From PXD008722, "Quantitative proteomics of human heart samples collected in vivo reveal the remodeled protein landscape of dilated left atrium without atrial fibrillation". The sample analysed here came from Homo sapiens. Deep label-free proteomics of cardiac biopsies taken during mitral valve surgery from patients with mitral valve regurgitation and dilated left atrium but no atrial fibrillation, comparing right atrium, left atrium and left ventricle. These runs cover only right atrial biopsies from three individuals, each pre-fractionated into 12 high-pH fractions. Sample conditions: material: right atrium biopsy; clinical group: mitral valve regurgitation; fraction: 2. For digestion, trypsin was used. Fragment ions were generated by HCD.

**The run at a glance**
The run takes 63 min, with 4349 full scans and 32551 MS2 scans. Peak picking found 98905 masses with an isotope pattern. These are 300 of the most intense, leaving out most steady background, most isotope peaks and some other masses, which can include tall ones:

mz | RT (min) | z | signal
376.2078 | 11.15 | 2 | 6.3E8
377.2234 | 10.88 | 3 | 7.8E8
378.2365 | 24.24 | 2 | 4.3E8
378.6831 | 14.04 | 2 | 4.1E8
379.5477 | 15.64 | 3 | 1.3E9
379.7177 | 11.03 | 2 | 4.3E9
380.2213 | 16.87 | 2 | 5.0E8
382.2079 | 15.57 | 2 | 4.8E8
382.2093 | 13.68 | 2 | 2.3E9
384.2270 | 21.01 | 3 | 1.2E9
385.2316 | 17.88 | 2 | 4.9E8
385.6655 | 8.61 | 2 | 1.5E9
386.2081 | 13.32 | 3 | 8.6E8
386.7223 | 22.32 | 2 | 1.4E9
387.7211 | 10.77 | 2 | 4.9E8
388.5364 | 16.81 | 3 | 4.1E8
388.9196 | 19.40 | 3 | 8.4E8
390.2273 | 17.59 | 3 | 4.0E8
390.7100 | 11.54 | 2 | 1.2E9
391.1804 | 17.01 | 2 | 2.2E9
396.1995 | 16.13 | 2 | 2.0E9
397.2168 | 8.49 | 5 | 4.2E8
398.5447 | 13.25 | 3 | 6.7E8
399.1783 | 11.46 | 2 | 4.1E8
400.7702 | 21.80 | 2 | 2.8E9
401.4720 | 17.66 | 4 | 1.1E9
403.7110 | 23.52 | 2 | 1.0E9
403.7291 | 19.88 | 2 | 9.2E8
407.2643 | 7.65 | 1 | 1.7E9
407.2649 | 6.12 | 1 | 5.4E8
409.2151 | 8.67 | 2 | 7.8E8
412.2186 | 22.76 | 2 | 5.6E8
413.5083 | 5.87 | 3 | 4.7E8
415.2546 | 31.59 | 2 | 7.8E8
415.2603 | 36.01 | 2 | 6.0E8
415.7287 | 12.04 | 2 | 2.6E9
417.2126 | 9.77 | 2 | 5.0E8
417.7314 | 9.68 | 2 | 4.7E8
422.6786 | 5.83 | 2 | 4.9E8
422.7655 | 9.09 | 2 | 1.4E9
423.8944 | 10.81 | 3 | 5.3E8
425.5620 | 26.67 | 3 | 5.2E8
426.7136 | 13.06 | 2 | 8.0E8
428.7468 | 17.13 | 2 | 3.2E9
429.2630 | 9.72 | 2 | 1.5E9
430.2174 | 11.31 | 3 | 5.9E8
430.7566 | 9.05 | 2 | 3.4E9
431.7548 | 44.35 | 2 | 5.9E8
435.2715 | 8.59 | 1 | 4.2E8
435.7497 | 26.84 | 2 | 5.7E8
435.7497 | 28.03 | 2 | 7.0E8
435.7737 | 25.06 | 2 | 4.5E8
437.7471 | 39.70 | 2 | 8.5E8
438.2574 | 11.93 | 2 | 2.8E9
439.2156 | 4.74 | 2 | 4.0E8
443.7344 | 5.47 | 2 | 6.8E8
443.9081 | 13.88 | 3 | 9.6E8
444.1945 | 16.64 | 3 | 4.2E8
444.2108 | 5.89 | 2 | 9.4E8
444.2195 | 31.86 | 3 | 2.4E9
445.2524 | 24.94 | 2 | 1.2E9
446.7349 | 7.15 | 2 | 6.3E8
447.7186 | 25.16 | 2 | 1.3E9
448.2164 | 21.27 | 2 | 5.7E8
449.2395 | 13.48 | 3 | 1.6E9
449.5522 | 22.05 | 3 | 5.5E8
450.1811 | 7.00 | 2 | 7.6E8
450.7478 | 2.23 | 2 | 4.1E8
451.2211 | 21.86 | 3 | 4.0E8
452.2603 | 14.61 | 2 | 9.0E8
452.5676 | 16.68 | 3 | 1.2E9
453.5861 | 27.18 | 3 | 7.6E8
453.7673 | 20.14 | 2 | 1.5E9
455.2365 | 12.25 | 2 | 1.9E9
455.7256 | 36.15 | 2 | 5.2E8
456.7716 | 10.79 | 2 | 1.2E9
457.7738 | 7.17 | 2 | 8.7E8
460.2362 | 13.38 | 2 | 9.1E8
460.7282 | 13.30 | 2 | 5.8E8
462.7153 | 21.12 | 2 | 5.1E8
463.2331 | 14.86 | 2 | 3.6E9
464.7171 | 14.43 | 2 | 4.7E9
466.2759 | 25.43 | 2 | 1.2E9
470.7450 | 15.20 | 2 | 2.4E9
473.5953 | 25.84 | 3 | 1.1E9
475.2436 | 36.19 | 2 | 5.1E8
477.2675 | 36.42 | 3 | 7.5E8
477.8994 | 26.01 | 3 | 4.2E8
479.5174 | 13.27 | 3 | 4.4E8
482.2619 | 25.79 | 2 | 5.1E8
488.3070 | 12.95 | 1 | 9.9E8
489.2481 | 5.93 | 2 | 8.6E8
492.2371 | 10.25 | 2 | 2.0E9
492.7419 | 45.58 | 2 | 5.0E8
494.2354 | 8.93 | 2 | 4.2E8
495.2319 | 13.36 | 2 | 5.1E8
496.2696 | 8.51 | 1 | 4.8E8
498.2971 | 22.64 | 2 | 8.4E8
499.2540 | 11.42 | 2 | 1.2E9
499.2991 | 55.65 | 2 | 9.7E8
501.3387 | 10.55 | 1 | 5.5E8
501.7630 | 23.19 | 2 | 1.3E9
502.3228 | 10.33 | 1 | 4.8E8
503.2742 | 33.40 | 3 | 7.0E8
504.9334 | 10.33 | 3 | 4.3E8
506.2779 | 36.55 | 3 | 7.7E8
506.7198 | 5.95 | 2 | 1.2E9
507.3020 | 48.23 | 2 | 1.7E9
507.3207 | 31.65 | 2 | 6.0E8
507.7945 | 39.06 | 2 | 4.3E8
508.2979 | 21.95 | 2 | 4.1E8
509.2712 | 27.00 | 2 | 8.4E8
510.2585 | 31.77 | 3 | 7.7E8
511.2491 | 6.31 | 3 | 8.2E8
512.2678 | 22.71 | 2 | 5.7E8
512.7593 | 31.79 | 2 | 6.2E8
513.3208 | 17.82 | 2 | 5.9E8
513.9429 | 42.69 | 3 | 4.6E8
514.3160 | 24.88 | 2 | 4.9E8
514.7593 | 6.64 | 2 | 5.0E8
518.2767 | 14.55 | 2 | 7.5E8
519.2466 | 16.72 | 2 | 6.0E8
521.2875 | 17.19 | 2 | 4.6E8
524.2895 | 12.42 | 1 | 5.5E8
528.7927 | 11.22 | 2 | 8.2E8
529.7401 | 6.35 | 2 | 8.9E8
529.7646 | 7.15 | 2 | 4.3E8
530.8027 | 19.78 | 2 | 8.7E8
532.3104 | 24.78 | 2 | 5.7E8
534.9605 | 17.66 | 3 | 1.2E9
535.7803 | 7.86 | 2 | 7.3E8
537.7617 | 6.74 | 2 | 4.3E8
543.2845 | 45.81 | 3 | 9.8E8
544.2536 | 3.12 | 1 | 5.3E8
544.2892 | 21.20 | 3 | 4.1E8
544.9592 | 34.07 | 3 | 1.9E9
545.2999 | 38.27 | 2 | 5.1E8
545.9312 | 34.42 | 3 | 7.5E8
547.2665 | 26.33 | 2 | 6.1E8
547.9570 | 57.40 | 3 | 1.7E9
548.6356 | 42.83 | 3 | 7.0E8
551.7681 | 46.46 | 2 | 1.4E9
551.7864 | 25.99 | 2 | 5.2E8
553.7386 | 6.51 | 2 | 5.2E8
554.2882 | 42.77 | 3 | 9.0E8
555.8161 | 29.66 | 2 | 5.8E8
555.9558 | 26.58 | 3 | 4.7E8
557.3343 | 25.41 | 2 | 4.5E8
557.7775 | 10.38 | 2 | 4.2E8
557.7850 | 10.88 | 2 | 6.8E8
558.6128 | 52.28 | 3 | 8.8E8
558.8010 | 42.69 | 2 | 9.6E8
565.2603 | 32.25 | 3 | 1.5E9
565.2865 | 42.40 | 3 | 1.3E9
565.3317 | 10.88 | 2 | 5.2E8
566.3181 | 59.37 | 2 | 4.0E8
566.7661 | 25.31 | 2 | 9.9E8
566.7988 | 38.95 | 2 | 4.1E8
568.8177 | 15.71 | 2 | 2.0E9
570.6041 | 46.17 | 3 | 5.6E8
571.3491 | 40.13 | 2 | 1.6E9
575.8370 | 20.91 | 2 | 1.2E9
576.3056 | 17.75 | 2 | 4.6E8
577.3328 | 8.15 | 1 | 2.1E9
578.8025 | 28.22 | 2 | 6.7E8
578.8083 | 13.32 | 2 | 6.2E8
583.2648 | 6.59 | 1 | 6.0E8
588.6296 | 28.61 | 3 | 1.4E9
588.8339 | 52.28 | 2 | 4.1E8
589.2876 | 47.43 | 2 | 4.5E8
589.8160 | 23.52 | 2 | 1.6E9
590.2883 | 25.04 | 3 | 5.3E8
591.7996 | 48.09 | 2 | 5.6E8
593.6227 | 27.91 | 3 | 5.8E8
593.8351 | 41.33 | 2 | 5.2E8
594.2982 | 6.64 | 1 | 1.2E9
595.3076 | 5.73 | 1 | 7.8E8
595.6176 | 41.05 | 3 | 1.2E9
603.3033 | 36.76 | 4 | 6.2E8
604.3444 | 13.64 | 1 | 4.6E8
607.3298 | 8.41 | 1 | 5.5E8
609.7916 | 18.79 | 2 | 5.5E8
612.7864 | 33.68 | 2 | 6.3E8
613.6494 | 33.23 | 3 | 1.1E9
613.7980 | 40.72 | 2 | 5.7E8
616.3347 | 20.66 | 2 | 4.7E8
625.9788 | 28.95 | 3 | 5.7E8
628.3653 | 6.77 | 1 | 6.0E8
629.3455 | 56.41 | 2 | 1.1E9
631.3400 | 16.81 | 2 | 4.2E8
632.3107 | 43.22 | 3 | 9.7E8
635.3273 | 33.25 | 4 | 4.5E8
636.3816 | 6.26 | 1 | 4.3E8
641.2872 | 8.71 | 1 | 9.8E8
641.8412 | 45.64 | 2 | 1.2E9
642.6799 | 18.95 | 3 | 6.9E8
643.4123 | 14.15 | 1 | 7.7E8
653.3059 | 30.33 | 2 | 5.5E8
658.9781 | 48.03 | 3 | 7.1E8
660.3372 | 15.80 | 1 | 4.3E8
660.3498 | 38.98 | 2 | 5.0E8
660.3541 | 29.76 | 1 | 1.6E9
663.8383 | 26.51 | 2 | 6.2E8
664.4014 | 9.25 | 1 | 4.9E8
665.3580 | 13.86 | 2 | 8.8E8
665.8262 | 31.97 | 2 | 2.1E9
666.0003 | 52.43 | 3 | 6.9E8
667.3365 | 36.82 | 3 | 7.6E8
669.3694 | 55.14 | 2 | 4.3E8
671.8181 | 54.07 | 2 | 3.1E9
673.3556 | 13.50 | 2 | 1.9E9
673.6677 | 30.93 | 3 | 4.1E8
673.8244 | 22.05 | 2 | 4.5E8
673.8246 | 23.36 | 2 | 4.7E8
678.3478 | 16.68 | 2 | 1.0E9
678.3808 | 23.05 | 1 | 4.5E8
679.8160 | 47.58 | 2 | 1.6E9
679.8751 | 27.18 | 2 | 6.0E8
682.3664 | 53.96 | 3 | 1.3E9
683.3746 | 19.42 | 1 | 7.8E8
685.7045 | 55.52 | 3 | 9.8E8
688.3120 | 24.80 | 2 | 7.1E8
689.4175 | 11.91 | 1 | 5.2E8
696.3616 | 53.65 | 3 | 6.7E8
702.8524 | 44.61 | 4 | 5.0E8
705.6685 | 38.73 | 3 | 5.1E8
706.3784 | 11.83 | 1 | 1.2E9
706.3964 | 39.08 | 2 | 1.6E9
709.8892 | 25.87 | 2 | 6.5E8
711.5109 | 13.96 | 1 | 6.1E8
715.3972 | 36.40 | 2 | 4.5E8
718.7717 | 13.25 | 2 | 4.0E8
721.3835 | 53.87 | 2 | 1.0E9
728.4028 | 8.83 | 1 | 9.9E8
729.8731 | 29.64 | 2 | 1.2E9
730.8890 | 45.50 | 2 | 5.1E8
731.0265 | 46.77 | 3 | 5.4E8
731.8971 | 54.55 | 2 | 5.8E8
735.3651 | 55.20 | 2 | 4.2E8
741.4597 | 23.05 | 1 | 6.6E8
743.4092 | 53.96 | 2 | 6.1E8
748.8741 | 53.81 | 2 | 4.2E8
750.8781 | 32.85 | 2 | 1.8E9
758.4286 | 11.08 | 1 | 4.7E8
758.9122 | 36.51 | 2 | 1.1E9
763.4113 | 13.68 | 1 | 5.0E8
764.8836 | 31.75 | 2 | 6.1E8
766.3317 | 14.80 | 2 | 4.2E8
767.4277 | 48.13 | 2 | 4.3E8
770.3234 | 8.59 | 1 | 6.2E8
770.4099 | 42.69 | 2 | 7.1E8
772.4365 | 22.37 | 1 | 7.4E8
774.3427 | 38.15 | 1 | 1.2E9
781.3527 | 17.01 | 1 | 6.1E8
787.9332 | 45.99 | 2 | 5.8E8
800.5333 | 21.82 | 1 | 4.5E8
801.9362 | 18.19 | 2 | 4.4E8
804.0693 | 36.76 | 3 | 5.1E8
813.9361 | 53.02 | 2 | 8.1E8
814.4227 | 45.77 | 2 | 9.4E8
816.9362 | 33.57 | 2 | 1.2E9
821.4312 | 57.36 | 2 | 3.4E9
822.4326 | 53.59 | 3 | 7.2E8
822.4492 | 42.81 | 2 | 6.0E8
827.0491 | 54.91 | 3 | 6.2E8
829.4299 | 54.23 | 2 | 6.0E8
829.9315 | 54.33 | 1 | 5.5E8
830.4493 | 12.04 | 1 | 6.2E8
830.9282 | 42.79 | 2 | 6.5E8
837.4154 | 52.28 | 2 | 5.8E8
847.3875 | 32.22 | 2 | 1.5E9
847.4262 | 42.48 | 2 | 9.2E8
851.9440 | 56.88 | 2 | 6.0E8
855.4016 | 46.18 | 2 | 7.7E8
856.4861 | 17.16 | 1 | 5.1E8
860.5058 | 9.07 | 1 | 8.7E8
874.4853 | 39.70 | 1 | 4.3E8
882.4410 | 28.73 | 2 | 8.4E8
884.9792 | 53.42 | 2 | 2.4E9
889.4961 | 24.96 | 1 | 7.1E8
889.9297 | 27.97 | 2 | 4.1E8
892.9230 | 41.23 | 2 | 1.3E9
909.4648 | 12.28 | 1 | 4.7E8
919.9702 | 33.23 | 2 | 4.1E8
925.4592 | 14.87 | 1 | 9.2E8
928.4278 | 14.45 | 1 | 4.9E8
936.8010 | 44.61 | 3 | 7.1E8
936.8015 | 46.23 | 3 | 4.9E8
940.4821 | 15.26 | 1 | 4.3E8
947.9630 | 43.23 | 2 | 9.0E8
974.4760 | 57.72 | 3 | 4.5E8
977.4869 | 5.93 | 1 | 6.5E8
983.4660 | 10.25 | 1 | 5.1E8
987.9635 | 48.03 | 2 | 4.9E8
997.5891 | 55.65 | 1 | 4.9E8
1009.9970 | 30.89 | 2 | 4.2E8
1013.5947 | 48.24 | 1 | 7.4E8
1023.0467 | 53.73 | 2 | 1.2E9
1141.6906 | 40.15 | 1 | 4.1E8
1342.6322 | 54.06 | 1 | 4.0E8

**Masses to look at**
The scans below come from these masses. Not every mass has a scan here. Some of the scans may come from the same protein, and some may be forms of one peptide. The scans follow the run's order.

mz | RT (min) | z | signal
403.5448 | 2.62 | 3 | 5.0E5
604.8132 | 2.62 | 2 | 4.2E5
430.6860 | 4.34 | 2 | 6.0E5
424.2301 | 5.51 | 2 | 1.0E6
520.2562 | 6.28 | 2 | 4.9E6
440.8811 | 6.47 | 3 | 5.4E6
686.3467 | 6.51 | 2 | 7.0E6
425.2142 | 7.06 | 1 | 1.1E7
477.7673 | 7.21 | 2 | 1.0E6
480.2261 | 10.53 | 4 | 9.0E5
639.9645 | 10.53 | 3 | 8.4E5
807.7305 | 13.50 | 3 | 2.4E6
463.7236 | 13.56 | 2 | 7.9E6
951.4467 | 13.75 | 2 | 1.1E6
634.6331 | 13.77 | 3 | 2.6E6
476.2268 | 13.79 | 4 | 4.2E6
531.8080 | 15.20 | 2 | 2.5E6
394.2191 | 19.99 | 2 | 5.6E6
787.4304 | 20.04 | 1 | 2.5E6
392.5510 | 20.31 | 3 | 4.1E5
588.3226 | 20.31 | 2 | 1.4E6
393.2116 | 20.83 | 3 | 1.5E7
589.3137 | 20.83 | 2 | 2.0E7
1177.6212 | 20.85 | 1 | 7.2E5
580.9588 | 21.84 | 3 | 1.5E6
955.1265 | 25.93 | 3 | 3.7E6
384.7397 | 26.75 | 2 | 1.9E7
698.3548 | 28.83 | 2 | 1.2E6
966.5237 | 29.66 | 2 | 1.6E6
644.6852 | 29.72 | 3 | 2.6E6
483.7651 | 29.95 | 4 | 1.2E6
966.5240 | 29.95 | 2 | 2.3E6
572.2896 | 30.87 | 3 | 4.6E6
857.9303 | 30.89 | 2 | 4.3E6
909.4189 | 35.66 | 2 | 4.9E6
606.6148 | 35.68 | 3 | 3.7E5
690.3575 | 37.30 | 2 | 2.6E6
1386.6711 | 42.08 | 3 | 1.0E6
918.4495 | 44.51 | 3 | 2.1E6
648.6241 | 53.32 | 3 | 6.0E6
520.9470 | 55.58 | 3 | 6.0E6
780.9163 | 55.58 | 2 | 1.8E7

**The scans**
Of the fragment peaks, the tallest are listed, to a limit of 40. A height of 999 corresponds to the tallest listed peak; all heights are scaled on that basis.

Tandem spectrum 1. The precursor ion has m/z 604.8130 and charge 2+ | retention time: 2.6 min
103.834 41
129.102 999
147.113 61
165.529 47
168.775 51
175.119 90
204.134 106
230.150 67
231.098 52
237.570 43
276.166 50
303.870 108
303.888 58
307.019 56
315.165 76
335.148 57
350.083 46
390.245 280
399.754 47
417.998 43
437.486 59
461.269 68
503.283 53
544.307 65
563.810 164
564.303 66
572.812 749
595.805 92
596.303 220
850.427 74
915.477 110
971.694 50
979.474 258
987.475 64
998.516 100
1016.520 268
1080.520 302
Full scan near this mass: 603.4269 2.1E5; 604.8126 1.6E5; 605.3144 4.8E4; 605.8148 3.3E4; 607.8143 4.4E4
Match: KTEEIM[Oxidation]KEGK [0.99]
Explained peaks: y1-H2O 129.102, y1 147.113, y2 204.134, b2 230.150, y3-H2O 315.165, y4 461.269, y5-CH4SO 544.307, precursor-CH4SO(2+) 572.812, precursor-H2O(2+) 595.805, precursor-NH3(2+) 596.303, y7 850.427, y8-CH4SO 915.477, y8 979.474, b8-H2O 987.475, b9-CH4SO 998.516, y9-CH4SO 1016.520, y9 1080.520

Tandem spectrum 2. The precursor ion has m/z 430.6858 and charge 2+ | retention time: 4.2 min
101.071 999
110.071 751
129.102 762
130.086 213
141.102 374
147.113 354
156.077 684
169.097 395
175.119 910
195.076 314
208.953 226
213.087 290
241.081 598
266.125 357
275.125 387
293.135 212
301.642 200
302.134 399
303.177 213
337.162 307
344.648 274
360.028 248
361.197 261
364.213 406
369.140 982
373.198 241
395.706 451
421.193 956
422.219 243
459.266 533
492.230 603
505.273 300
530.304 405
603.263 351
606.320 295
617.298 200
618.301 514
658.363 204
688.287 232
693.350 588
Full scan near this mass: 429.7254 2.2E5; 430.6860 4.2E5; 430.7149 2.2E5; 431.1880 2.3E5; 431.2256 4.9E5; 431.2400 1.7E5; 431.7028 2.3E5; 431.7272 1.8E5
Match: [Gln->pyro-Glu]-QEQAGAHH [0.99]
Explained peaks: immonium Q 101.071, immonium H 110.071, y1 156.077, a2 213.087, b2 241.081, internal GAH 266.125, y2-H2O 275.125, y2 293.135, y6-NH3(2+) 302.134, internal AGAH 337.162, b3 369.140, y4 421.193, y5 492.230, y6-NH3 603.263

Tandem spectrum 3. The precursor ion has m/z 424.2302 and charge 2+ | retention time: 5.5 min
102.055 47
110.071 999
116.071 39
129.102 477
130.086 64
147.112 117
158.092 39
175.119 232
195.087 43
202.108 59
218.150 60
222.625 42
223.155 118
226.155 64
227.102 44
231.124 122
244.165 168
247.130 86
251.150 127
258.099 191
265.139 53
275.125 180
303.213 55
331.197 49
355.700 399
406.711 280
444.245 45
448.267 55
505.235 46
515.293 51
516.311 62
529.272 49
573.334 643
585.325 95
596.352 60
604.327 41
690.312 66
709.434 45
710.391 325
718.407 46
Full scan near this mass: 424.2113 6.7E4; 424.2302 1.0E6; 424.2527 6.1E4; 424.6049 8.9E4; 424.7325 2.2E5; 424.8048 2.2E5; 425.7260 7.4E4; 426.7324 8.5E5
Match: HHGLVER [0.95]
Explained peaks: immonium E 102.055, immonium H 110.071, y1-NH3 158.092, y1 175.119, internal HG 195.087, a2 247.130, b2 275.125, y6(2+) 355.700, y4 516.311, y5 573.334, y6 710.391

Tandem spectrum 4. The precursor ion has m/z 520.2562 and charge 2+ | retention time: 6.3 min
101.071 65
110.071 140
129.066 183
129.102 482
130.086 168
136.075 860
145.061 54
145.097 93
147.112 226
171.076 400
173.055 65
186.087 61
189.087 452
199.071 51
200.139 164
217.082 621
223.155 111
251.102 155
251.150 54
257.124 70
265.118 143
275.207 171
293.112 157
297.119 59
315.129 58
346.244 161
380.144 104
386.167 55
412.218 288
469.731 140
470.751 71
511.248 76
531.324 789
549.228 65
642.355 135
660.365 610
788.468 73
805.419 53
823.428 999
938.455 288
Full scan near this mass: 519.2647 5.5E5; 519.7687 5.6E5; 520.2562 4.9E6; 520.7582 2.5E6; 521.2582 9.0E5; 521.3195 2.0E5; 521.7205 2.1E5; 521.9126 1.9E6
Match: TDYEGQAKK [0.99]
Explained peaks: immonium Q 101.071, y1-H2O 129.102, y1-NH3 130.086, immonium Y 136.075, y1 147.112, internal GQ 186.087, a2 189.087, b2-H2O 199.071, internal AK 200.139, b2 217.082, internal GQA 257.124, internal YE-CO 265.118, y2 275.207, internal YE 293.112, internal EGQ-H2O 297.119, internal EGQ 315.129, y3 346.244, b3 380.144, internal EGQA 386.167, y7(2+) 412.218, y8(2+) 469.731, precursor-H2O(2+) 511.248, y5 531.324, y6-H2O 642.355, y6 660.365, y7-H2O 805.419, y7 823.428, y8 938.455

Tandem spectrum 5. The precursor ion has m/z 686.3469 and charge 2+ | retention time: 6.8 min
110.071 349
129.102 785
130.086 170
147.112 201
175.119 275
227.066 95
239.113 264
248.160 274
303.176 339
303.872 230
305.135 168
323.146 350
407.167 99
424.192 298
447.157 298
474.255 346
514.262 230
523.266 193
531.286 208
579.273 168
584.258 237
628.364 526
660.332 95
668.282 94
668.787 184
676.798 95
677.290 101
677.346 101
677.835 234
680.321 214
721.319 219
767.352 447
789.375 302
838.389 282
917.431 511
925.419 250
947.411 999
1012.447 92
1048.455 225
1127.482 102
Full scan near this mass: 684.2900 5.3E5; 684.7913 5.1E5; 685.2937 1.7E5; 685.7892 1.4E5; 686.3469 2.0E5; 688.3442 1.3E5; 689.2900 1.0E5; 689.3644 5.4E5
Match: [Gln->pyro-Glu]-QSKKQEEVEQR [0.99]
Explained peaks: y1 175.119, y2 303.176, y4-NH3 514.262, y8(2+) 523.266, y4 531.286, y5 660.332, precursor-H2O(2+) 677.346, precursor-NH3(2+) 677.835, y6 789.375, y7 917.431
Likely also present: ANHTPESC[Carbamidomethyl]PETK (2+), giving y1 147.112, y2 248.160, b3 323.146, b4 424.192, y4 474.255, y6 721.319, y8 947.411, y9 1048.455

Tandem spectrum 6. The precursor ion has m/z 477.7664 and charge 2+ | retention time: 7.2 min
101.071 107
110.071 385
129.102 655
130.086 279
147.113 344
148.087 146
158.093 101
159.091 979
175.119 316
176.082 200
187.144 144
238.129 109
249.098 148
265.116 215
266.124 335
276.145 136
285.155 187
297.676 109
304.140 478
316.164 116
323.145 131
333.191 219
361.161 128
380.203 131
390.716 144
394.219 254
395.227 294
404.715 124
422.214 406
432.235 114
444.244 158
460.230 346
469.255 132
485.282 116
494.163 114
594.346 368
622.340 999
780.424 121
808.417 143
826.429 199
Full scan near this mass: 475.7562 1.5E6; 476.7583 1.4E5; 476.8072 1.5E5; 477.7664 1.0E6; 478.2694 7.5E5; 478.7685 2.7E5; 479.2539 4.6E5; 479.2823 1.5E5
Match: TLRNHWK [0.90]
Explained peaks: immonium H 110.071, y1-H2O 129.102, y1-NH3 130.086, y1 147.113, immonium W 159.091, a2 187.144, y2-NH3 316.164, y2 333.191, b6(2+) 404.715, precursor-NH3(2+) 469.255, b4 485.282, a5 594.346, b5 622.340, a6 780.424, b6 808.417

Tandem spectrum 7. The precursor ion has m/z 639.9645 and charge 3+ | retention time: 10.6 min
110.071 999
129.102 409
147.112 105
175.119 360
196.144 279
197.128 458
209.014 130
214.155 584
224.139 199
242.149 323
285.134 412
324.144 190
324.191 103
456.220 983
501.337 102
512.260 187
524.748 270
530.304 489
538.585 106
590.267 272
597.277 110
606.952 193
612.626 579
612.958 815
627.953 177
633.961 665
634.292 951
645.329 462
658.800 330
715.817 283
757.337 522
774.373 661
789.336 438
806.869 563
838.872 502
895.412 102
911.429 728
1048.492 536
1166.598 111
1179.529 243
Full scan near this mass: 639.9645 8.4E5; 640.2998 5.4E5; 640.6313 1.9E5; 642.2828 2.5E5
Match: QLVM[Oxidation]NHMHHEDQQVR [0.99]
Explained peaks: immonium H 110.071, y1 175.119, a2 214.155, b2-H2O 224.139, b2 242.149, b3-NH3 324.191, y7(2+) 456.220, y8(2+) 524.748, y4 530.304, y9(2+) 590.267, y14(3+) 597.277, precursor-H2O(3+) 633.961, precursor-NH3(3+) 634.292, y5 645.329, y10(2+) 658.800, y11(2+) 715.817, y6-NH3 757.337, y6 774.373, y12(2+) 789.336, y13-CH4SO(2+) 806.869, y13(2+) 838.872, y14(2+) 895.412, y7 911.429, y8 1048.492, y9 1179.529

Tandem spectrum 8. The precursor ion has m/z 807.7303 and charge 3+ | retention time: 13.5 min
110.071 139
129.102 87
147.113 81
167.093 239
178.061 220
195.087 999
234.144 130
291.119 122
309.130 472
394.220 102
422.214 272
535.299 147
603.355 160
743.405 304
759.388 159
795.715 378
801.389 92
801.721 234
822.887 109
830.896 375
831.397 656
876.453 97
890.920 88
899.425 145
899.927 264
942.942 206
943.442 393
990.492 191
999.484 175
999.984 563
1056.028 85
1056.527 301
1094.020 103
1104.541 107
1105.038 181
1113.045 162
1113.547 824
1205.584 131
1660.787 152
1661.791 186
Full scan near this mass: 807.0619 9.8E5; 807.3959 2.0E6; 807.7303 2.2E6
Match: GHNILSHPETQSQNSADRNVSK picked at isotope +2 [0.99]
Explained peaks: immonium H 110.071, y1-H2O 129.102, y1 147.113, a2 167.093, b2 195.087, y2 234.144, b3-H2O 291.119, b3 309.130, a4 394.220, b4 422.214, b5 535.299, y5 603.355, b7 759.388, precursor-NH3(3+) 801.389, precursor-NH3(3+) isotope 801.721, y15(2+) 830.896, y15(2+) isotope 831.397, y8 876.453, y16-NH3(2+) 890.920, y16(2+) 899.425, y16(2+) isotope 899.927, y17(2+) 942.942, y17(2+) isotope 943.442, y9 990.492, y18(2+) 999.484, y18(2+) isotope 999.984, y19(2+) 1056.028, y19(2+) isotope 1056.527, y20-NH3(2+) 1104.541, y20-NH3(2+) isotope 1105.038, y20(2+) 1113.045, y20(2+) isotope 1113.547, y11 1205.584, y15 1660.787, y15 isotope 1661.791

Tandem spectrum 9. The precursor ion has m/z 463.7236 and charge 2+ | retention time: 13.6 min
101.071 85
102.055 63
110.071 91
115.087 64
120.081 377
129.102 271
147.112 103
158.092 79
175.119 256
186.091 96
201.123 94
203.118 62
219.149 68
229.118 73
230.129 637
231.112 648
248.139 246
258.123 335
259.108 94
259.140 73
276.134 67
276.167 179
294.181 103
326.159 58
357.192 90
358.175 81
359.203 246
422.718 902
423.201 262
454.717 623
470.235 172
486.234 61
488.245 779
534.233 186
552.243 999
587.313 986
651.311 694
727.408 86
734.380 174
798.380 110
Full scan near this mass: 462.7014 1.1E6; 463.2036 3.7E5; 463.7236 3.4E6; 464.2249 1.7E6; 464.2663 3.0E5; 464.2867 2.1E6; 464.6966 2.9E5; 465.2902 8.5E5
Match: QFVEM[Oxidation]TR [0.99]
Explained peaks: a1 101.071, immonium E 102.055, immonium F 120.081, y1-NH3 158.092, y1 175.119, internal VE-CO 201.123, internal VE 229.118, a2 248.139, b2-H2O 258.123, b2-NH3 259.108, y2-NH3 259.140, b2 276.134, y2 276.167, y5(2+) 326.159, b3-H2O 357.192, b3-NH3 358.175, y3-CH4SO 359.203, y3 423.201, precursor-H2O(2+) 454.717, b4-H2O 486.234, y4-CH4SO 488.245, y4-H2O 534.233, y4 552.243, y5-CH4SO 587.313, y5 651.311, y6-CH4SO 734.380, y6 798.380

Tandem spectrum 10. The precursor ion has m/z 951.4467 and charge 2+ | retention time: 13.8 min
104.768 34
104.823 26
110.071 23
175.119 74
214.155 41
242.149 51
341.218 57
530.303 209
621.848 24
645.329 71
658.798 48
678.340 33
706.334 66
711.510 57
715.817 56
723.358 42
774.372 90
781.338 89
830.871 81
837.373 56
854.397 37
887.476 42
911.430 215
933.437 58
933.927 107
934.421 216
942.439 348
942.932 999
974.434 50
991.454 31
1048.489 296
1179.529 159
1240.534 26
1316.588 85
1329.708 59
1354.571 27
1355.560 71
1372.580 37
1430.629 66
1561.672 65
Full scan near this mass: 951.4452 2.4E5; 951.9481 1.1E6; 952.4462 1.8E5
Relative to scan 7, the neutral mass is about 15.99 Da lighter. Shared peaks include scan 7's y4, y5, y6, y7, y8, y9, y10(2+) and y11(2+). Moved by the same mass, divided by the ion's charge: that scan's y12(2+) to 781.338, y13(2+) to 830.871.
Match: QLVMNHMHHEDQQVR [0.99]
Explained peaks: immonium H 110.071, y1 175.119, a2 214.155, b2 242.149, b3 341.218, y4 530.303, y5 645.329, y10(2+) 658.798, b6-NH3 706.334, y11(2+) 715.817, b6 723.358, y6 774.372, y12(2+) 781.338, y13(2+) 830.871, b7-NH3 837.373, b7 854.397, y7 911.430, precursor-H2O(2+) 942.439, precursor-NH3(2+) 942.932, b8-NH3 974.434, b8 991.454, y8 1048.489, y9 1179.529, b10-NH3 1240.534, y10 1316.588, b11-H2O 1354.571, b11-NH3 1355.560, b11 1372.580, y11 1430.629, y12 1561.672

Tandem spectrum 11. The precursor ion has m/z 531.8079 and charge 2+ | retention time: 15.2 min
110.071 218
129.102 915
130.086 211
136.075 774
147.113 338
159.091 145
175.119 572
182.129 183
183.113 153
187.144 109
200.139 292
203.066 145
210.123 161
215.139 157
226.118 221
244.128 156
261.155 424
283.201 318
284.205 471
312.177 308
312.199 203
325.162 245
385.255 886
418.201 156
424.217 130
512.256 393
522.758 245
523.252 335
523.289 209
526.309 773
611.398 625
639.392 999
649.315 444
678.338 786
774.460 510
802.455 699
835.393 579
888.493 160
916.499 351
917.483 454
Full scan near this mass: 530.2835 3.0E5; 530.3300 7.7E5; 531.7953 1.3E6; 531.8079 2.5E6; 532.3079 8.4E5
Match: RIAANIYNK [0.99]
Explained peaks: y1-H2O 129.102, y1-NH3 130.086, immonium Y 136.075, y1 147.113, y2-NH3 244.128, y2 261.155, y3 424.217, precursor-NH3(2+) 523.289, b5 526.309, a6 611.398, b6 639.392, a7 774.460, b7 802.455, b8 916.499

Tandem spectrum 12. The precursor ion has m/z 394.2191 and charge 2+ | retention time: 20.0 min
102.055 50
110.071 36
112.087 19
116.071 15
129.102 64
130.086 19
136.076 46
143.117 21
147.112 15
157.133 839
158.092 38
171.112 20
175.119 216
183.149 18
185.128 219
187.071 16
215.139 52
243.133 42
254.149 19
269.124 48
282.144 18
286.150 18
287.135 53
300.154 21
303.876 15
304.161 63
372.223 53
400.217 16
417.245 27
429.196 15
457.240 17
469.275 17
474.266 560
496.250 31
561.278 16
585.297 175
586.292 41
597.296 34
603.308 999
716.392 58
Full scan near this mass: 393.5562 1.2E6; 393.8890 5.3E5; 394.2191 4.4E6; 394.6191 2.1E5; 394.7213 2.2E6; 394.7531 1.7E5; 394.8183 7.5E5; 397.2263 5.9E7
Match: ALEGLER [0.99]
Explained peaks: immonium E 102.055, immonium R-NH3 112.087, internal GL-CO 143.117, a2 157.133, y1-NH3 158.092, internal GL 171.112, y1 175.119, b2 185.128, internal EG 187.071, internal LE-CO 215.139, internal LE 243.133, internal LEG-H2O 282.144, y2-H2O 286.150, y2-NH3 287.135, internal LEG 300.154, y2 304.161, y3-NH3 400.217, y3 417.245, internal EGLE 429.196, y4-NH3 457.240, y4 474.266, y5-H2O 585.297, y5 603.308, y6 716.392

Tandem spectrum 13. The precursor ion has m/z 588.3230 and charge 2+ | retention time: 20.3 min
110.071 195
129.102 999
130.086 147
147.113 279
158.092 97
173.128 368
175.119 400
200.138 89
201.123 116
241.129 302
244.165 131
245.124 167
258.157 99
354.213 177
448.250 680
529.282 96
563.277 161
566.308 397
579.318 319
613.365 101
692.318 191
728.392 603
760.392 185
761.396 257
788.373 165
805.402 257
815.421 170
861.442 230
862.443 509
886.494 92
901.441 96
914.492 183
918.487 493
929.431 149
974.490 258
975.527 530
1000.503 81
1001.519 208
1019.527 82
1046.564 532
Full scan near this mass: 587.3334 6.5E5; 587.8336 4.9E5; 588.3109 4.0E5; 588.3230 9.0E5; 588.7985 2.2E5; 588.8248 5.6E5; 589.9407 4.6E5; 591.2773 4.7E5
Match: TRLLEDSVSR [0.99]
Explained peaks: y1-NH3 158.092, y1 175.119, b2-NH3 241.129, y2-NH3 245.124, b2 258.157, b3-NH3 354.213, y4 448.250, y9-NH3(2+) 529.282, y5 563.277, precursor-H2O(2+) 579.318, b5 613.365, y6 692.318, b6 728.392, y7-NH3 788.373, y7 805.402, b7 815.421, a8 886.494, b8 914.492, y8 918.487, b9 1001.519

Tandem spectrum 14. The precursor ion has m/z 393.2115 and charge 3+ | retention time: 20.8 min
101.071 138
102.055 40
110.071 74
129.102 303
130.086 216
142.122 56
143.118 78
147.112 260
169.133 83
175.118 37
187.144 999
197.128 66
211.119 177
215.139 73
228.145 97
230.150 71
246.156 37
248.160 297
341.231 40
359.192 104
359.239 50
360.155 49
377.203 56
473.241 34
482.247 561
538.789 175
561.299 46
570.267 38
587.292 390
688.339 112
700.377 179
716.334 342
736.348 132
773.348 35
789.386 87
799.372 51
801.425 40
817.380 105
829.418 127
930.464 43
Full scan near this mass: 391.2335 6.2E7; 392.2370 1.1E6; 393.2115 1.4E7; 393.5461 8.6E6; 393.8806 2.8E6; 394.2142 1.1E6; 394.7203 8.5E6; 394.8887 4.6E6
Match: TLARPFDETK [0.99]
Explained peaks: immonium E 102.055, y1-H2O 129.102, y1-NH3 130.086, y1 147.112, a2 187.144, b2-H2O 197.128, b2 215.139, internal AR 228.145, y2-H2O 230.150, y2 248.160, internal LAR 341.231, y3-H2O 359.192, internal PFD 360.155, y3 377.203, y8-H2O(2+) 473.241, y8(2+) 482.247, y9(2+) 538.789, y6 736.348, b7 801.425, b8 930.464

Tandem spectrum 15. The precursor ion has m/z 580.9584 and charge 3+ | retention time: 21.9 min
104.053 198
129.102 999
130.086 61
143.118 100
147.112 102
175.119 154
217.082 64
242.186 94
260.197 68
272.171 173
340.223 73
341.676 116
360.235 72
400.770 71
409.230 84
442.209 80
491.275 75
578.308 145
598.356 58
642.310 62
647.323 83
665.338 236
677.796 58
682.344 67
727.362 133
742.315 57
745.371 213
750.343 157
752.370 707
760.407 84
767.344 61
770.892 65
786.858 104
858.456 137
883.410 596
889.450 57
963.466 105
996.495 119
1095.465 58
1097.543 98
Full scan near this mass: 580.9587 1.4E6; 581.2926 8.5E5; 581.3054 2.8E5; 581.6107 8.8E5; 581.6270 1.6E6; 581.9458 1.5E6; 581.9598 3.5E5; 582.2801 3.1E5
Match: LKSEGETIMSSSMGKR [0.98]
Explained peaks: immonium M 104.053, y1 175.119, internal SE 217.082, b2 242.186, y3 360.235, y8(2+) 442.209, y4 491.275, y5 578.308, y12(2+) 642.310, y6-H2O 647.323, y6 665.338, b7-H2O 727.362, b7 745.371, y14(2+) 750.343, y7 752.370, b8 858.456, y8 883.410, y9 996.495, y10 1097.543

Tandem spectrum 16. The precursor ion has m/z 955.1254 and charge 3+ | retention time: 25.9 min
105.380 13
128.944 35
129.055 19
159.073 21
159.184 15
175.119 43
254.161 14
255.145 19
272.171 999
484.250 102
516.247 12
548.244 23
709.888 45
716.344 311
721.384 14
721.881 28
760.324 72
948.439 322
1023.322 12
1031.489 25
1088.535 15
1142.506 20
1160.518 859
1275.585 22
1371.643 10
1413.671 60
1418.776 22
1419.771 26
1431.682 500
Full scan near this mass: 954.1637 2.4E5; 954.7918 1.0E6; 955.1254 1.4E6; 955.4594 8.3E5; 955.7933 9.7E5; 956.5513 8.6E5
Match: unidentified

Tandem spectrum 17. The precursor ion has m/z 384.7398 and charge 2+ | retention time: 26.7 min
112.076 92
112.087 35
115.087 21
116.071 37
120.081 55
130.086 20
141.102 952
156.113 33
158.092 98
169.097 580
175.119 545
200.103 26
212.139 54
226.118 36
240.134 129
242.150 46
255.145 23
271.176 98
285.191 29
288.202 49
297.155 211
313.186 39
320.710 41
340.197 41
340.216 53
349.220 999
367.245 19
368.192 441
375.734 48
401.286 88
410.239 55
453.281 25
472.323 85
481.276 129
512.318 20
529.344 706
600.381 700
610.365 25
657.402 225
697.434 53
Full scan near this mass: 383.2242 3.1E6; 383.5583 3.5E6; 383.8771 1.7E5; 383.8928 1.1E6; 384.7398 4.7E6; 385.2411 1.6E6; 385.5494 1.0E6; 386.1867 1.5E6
Match: PAQALLR [0.70]
Explained peaks: immonium R-NH3 112.087, a2 141.102, y1-NH3 158.092, b2 169.097, y1 175.119, internal AQ 200.103, y2-NH3 271.176, y2 288.202, b3 297.155, internal QAL 313.186, a4 340.197, b4 368.192, precursor-H2O(2+) 375.734, y3 401.286, a5 453.281, y4 472.323, b5 481.276, y5 600.381

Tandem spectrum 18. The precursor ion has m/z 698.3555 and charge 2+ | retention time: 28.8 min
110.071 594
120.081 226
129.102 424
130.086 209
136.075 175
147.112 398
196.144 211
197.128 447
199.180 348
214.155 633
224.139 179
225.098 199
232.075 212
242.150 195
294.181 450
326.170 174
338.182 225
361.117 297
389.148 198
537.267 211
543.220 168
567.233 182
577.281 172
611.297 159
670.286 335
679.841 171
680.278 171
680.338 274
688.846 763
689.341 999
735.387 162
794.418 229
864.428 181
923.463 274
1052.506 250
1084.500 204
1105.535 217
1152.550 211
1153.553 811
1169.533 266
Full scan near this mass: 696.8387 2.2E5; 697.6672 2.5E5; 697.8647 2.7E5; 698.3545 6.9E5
Match: LLSAM[Oxidation]ESTASLEK [0.90]
Explained peaks: y1-H2O 129.102, y1-NH3 130.086, y1 147.112, a2 199.180, precursor-H2O(2+) 689.341, y7 735.387, y8 864.428, y11-CH4SO 1105.535, y11 1169.533

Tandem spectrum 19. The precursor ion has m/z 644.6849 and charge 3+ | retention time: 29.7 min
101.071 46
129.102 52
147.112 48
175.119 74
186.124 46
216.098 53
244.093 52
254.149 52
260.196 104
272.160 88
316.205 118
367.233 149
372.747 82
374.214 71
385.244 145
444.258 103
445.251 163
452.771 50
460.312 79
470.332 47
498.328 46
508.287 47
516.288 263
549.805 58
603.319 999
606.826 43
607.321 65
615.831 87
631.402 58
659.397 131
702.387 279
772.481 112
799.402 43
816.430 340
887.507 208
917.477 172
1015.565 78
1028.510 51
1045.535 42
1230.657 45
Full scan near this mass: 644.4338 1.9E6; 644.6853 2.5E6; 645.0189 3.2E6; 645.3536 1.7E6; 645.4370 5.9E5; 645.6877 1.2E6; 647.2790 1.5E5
Match: KRNFILDQTNVSAAAQR [0.99]
Explained peaks: immonium Q 101.071, y1 175.119, internal TN 216.098, internal DQ 244.093, y3 374.214, b7(2+) 444.258, y4 445.251, b8(2+) 508.287, y5 516.288, b9-H2O(2+) 549.805, y6 603.319, b10-H2O(2+) 606.826, b10-NH3(2+) 607.321, b10(2+) 615.831, a5 631.402, b5 659.397, y7 702.387, b6 772.481, y8-NH3 799.402, y8 816.430, b7 887.507, y9 917.477, b8 1015.565, y10-NH3 1028.510, y10 1045.535, b10 1230.657

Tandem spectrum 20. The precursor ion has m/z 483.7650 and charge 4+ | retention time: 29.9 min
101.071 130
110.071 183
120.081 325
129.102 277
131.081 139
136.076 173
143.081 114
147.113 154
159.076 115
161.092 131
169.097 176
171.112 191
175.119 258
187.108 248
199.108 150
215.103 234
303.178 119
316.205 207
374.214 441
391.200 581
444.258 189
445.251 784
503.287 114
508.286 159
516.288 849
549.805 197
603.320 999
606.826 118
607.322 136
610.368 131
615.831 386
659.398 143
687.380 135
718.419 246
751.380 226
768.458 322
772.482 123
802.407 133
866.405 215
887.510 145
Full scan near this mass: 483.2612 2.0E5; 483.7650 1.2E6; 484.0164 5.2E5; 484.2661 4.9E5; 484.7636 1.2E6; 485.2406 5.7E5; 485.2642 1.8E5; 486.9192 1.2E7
The same neutral mass as scan 19, at another charge and at about the same time. The peaks in common include scan 19's b7(2+), b8(2+), b10(2+), y1, y3, y4, y5 and y6.
Match: KRNFILDQTNVSAAAQR [0.99]
Explained peaks: immonium Q 101.071, immonium F 120.081, internal SA-CO 131.081, internal AA 143.081, internal SA 159.076, internal VS-H2O 169.097, y1 175.119, internal VS 187.108, y2 303.178, y3 374.214, b7(2+) 444.258, y4 445.251, b8(2+) 508.286, y5 516.288, b9-H2O(2+) 549.805, y6 603.320, b10-H2O(2+) 606.826, b10-NH3(2+) 607.322, b10(2+) 615.831, b5 659.398, b6 772.482, b7 887.510

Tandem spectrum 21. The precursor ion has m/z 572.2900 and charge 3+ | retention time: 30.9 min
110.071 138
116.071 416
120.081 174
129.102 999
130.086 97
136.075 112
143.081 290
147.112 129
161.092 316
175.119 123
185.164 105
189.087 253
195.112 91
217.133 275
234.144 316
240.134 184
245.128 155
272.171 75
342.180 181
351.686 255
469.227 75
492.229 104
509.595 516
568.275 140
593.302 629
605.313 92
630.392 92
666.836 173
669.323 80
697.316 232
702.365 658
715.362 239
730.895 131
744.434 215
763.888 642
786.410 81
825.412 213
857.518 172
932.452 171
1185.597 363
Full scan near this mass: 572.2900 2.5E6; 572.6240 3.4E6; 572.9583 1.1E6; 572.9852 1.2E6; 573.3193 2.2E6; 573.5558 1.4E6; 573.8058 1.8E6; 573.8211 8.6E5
Match: STPPFPEEKPLEESK [0.99]
Explained peaks: immonium F 120.081, y1-H2O 129.102, y1-NH3 130.086, y1 147.112, a2 161.092, b2 189.087, internal PP 195.112, internal PF-CO 217.133, y2 234.144, internal PF 245.128, internal PPF 342.180, y6(2+) 351.686, internal PLEE 469.227, y4 492.229, y13(3+) 509.595, internal PPFPE 568.275, y10(2+) 593.302, y5 605.313, y11(2+) 666.836, internal PPFPEE 697.316, y6 702.365, y12(2+) 715.362, y13(2+) 763.888, y10 1185.597

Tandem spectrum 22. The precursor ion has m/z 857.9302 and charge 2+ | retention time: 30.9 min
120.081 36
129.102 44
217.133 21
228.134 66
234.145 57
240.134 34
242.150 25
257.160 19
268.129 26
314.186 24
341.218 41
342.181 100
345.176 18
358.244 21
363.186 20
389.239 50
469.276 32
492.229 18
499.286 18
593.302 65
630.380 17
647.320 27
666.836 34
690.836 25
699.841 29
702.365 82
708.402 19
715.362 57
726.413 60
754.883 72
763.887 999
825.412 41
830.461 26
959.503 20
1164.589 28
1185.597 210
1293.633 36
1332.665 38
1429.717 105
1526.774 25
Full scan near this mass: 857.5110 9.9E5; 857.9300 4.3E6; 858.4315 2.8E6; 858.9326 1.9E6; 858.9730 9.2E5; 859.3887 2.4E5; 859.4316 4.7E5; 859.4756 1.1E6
Same neutral mass as scan 21, in a different charge state and at about the same time. The peaks in common include that scan's y2, y4, y6, y10, y10(2+), y11(2+), y12(2+) and y13(2+).
Match: STPPFPEEKPLEESK [0.99]
Explained peaks: immonium F 120.081, y1-H2O 129.102, y2 234.145, b3-H2O 268.129, internal PPF 342.181, y3-H2O 345.176, y3 363.186, y4 492.229, y10(2+) 593.302, y11(2+) 666.836, y6 702.365, y12(2+) 715.362, y13-H2O(2+) 754.883, y13(2+) 763.887, y7 830.461, y8 959.503, y10 1185.597, y11 1332.665, y12 1429.717, y13 1526.774

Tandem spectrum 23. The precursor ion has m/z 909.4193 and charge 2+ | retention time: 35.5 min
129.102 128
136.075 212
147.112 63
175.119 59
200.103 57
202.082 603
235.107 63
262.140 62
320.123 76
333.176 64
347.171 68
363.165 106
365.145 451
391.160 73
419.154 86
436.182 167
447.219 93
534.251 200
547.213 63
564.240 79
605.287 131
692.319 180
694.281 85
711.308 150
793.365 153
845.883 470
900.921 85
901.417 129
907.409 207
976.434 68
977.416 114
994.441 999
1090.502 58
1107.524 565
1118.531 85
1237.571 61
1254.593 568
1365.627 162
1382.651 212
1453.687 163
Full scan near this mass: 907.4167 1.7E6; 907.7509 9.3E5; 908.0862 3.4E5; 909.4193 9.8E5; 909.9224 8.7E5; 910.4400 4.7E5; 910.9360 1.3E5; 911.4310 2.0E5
Match: SNYAQFISNTSASNADK [0.99]
Explained peaks: y1-H2O 129.102, immonium Y 136.075, y1 147.112, internal AQ 200.103, b2 202.082, internal YA 235.107, y2 262.140, y3 333.176, internal AQF 347.171, internal YAQ 363.165, b3 365.145, b4-NH3 419.154, b4 436.182, y4 447.219, y5 534.251, b5-NH3 547.213, b5 564.240, y6 605.287, y7 692.319, b6-NH3 694.281, b6 711.308, y8 793.365, y9 907.409, y10-H2O 976.434, y10-NH3 977.416, y10 994.441, y11-NH3 1090.502, y11 1107.524, y12-NH3 1237.571, y12 1254.593, y13-NH3 1365.627, y13 1382.651, y14 1453.687

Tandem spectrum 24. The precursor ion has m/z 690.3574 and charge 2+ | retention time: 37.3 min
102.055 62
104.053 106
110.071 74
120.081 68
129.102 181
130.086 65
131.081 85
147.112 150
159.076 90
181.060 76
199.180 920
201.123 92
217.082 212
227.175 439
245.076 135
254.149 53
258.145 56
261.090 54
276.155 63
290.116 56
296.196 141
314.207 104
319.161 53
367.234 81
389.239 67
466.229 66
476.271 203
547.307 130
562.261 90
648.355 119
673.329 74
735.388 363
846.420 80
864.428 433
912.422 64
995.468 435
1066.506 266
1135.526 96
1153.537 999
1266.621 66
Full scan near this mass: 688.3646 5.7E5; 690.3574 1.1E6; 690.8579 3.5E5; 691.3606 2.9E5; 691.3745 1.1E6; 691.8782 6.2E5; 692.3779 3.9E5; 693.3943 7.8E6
Relative to scan 18, the neutral mass is about 16.00 Da lighter. Shared peaks include that scan's y1, y7 and y8. Moved by the same mass: scan 18's y11 to 1153.537.
Match: LLSAMESTASLEK [0.99]
Explained peaks: immonium E 102.055, immonium M 104.053, y1-H2O 129.102, y1-NH3 130.086, internal SA-CO 131.081, y1 147.112, internal SA 159.076, a2 199.180, internal LS 201.123, internal ES 217.082, b2 227.175, y2-H2O 258.145, internal ME 261.090, y2 276.155, internal SAM 290.116, b3-H2O 296.196, b3 314.207, b4-H2O 367.234, y3 389.239, y4 476.271, y5 547.307, y6 648.355, y7 735.388, y8-H2O 846.420, y8 864.428, y9 995.468, y10 1066.506, y11-H2O 1135.526, y11 1153.537, y12 1266.621

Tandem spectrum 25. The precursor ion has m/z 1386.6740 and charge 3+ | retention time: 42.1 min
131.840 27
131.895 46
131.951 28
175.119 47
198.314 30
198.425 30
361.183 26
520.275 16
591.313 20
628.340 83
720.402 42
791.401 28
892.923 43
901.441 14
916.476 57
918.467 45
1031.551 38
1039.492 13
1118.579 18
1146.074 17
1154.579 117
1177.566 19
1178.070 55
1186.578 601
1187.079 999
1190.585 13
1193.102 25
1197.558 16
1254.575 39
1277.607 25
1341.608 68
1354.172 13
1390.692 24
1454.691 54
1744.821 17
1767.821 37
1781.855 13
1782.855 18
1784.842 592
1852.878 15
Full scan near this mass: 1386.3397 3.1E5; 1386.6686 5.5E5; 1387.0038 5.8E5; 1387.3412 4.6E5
Match: no reliable match

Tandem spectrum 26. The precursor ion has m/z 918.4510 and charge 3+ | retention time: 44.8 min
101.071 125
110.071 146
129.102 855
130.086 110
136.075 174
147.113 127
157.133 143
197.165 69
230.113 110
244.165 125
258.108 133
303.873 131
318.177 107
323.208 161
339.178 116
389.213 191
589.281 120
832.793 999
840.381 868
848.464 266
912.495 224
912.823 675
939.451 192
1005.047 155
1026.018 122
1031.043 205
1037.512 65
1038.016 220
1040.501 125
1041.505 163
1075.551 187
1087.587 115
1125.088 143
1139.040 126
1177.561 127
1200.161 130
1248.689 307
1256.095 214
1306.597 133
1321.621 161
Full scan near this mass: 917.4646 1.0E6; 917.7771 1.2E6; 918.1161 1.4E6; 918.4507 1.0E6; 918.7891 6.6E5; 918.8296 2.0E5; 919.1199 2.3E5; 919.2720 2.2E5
Match: KIYADSPLN[Deamidated]ATSALEHTVPSYSSSGR picked at isotope +1 [0.90]
Explained peaks: immonium H 110.071, immonium Y 136.075, y11(2+) 589.281, y8 840.381, y9 939.451, y20(2+) 1038.016, y10 1040.501, y10 isotope 1041.505, y22(2+) 1139.040, y11 1177.561, y24(2+) 1256.095, y12 1306.597

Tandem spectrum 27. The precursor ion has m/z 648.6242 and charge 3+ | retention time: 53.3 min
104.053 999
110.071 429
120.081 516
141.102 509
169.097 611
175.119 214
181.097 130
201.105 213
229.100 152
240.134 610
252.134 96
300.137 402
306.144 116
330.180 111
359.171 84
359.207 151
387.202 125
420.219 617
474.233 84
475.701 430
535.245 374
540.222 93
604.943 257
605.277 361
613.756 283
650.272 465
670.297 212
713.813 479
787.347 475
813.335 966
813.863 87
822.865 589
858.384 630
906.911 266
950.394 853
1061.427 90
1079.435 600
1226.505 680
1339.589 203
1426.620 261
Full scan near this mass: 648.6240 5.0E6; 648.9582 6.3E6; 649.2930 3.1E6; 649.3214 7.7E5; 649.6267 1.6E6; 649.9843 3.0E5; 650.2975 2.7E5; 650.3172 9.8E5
Match: MPAAFSLFEHYDDSSAR [0.99]
Explained peaks: immonium M 104.053, immonium H 110.071, immonium F 120.081, internal PA-CO 141.102, internal PA 169.097, y1 175.119, a2 201.105, b2 229.100, internal PAA 240.134, b3 300.137, internal AFS 306.144, internal PAAF 387.202, y4 420.219, internal PAAFS 474.233, y8(2+) 475.701, y5 535.245, y9(2+) 540.222, y16(3+) 604.943, b6 605.277, y10(2+) 613.756, y6 650.272, y11(2+) 670.297, y12(2+) 713.813, y13(2+) 787.347, y7 813.335, y14-H2O(2+) 813.863, y14(2+) 822.865, y15(2+) 858.384, y16(2+) 906.911, y8 950.394, y9-H2O 1061.427, y9 1079.435, y10 1226.505, y11 1339.589, y12 1426.620

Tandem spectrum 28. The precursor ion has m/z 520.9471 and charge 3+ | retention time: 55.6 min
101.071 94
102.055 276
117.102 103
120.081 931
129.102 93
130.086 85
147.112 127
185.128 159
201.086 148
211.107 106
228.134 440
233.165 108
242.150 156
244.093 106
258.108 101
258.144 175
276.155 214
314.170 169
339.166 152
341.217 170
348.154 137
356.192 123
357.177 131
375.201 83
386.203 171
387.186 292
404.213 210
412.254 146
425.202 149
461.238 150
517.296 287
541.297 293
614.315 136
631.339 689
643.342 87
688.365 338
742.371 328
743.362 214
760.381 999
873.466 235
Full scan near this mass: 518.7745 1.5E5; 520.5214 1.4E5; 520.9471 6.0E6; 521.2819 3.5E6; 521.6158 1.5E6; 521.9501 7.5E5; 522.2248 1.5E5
Match: VQLAEFLENLQEK [0.99]
Explained peaks: immonium Q 101.071, immonium E 102.055, immonium F 120.081, y1-H2O 129.102, y1-NH3 130.086, y1 147.112, internal LA 185.128, internal AE 201.086, b2-NH3 211.107, b2 228.134, internal QL 242.150, internal EN 244.093, internal QE 258.108, y2-H2O 258.144, y2 276.155, internal LAE 314.170, internal LEN-H2O 339.166, b3 341.217, internal AEF 348.154, internal NLQ 356.192, internal LEN 357.177, y3-H2O 386.203, y3-NH3 387.186, y3 404.213, b4 412.254, internal LAEF 461.238, y4 517.296, b5 541.297, y5-NH3 614.315, y5 631.339, b6 688.365, y6-H2O 742.371, y6-NH3 743.362, y6 760.381, y7 873.466

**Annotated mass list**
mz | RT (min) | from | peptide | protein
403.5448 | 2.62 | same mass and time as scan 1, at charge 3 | KTEEIM[Oxidation]KEGK | NUDT19
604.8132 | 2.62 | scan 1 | KTEEIM[Oxidation]KEGK | NUDT19
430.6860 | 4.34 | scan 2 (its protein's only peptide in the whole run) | [Gln->pyro-Glu]-QEQAGAHH | COA4 (rests on one peptide)
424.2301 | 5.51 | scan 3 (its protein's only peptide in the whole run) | HHGLVER | CRTC2 (or a close relative) (rests on one peptide)
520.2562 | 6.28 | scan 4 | TDYEGQAKK | AGK
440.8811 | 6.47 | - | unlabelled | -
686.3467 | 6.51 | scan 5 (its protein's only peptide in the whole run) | [Gln->pyro-Glu]-QSKKQEEVEQR | PYURF (rests on one peptide)
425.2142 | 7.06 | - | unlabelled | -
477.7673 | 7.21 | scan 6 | TLRNHWK | AGK
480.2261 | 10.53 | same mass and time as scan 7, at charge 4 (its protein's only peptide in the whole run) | QLVM[Oxidation]NHMHHEDQQVR | ATP6V1H (rests on one peptide)
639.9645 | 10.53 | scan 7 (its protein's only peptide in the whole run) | QLVM[Oxidation]NHMHHEDQQVR | ATP6V1H (rests on one peptide)
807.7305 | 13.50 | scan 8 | GHNILSHPETQSQNSADRNVSK picked at isotope +2 | CMYA5
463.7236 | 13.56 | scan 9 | QFVEM[Oxidation]TR | ARCN1
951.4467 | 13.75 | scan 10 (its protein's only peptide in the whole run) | QLVMNHMHHEDQQVR | ATP6V1H (rests on one peptide)
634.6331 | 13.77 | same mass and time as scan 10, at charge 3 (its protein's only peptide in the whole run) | QLVMNHMHHEDQQVR | ATP6V1H (rests on one peptide)
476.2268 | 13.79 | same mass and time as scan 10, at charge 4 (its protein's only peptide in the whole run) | QLVMNHMHHEDQQVR | ATP6V1H (rests on one peptide)
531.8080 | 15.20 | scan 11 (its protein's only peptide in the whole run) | RIAANIYNK | KIF13A (rests on one peptide)
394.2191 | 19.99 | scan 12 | ALEGLER | NUDT19
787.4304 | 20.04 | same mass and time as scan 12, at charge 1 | ALEGLER | NUDT19
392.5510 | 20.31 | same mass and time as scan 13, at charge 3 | TRLLEDSVSR | PALM
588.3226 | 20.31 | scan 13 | TRLLEDSVSR | PALM
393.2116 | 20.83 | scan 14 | TLARPFDETK | CMYA5
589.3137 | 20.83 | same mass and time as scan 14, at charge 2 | TLARPFDETK | CMYA5
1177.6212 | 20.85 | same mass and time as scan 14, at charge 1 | TLARPFDETK | CMYA5
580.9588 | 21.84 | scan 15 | LKSEGETIMSSSMGKR | ARCN1
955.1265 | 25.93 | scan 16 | unlabelled | -
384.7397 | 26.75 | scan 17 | PAQALLR (uncertain) | -
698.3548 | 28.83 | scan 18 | LLSAM[Oxidation]ESTASLEK | CMYA5
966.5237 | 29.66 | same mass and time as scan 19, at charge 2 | KRNFILDQTNVSAAAQR | HNRNPU
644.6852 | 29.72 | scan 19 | KRNFILDQTNVSAAAQR | HNRNPU
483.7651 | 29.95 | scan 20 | KRNFILDQTNVSAAAQR | HNRNPU
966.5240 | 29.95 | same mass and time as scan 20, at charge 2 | KRNFILDQTNVSAAAQR | HNRNPU
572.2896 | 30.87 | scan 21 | STPPFPEEKPLEESK | CMYA5
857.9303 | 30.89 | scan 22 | STPPFPEEKPLEESK | CMYA5
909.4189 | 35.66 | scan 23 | SNYAQFISNTSASNADK | CMYA5
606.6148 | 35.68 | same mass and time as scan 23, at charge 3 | SNYAQFISNTSASNADK | CMYA5
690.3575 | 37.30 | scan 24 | LLSAMESTASLEK | CMYA5
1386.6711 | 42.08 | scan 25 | unlabelled | -
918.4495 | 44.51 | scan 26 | KIYADSPLN[Deamidated]ATSALEHTVPSYSSSGR picked at isotope +1 | CMYA5
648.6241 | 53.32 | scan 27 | MPAAFSLFEHYDDSSAR | CMYA5
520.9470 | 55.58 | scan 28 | VQLAEFLENLQEK | CMYA5
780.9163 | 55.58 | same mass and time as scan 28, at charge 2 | VQLAEFLENLQEK | CMYA5

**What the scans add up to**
- Scans 1 and 12: 2 peptides of Acyl-coenzyme A diphosphatase NUDT19 (NUDT19, A8MXV4). These scans cover residues 284-290 and 328-337 of its 375 residues.
- Scans 4 and 6: 2 peptides of Acylglycerol kinase, mitochondrial (AGK, Q53H12). These scans cover residues 7-13 and 100-108 of its 422 residues.
- Scans 8, 14, 18, 21, 22, 23, 24, 26, 27 and 28: 8 peptides of Cardiomyopathy-associated protein 5 (CMYA5, Q8N3K9). These scans cover residues 325-350, 2092-2106, 2794-2803, 2890-2906, 3121-3142, 3547-3559 and 3665-3694 of its 4069 residues.
- Scans 9 and 15: 2 peptides of Coatomer subunit delta (ARCN1, P48444). These scans cover residues 20-26 and 242-257 of its 511 residues.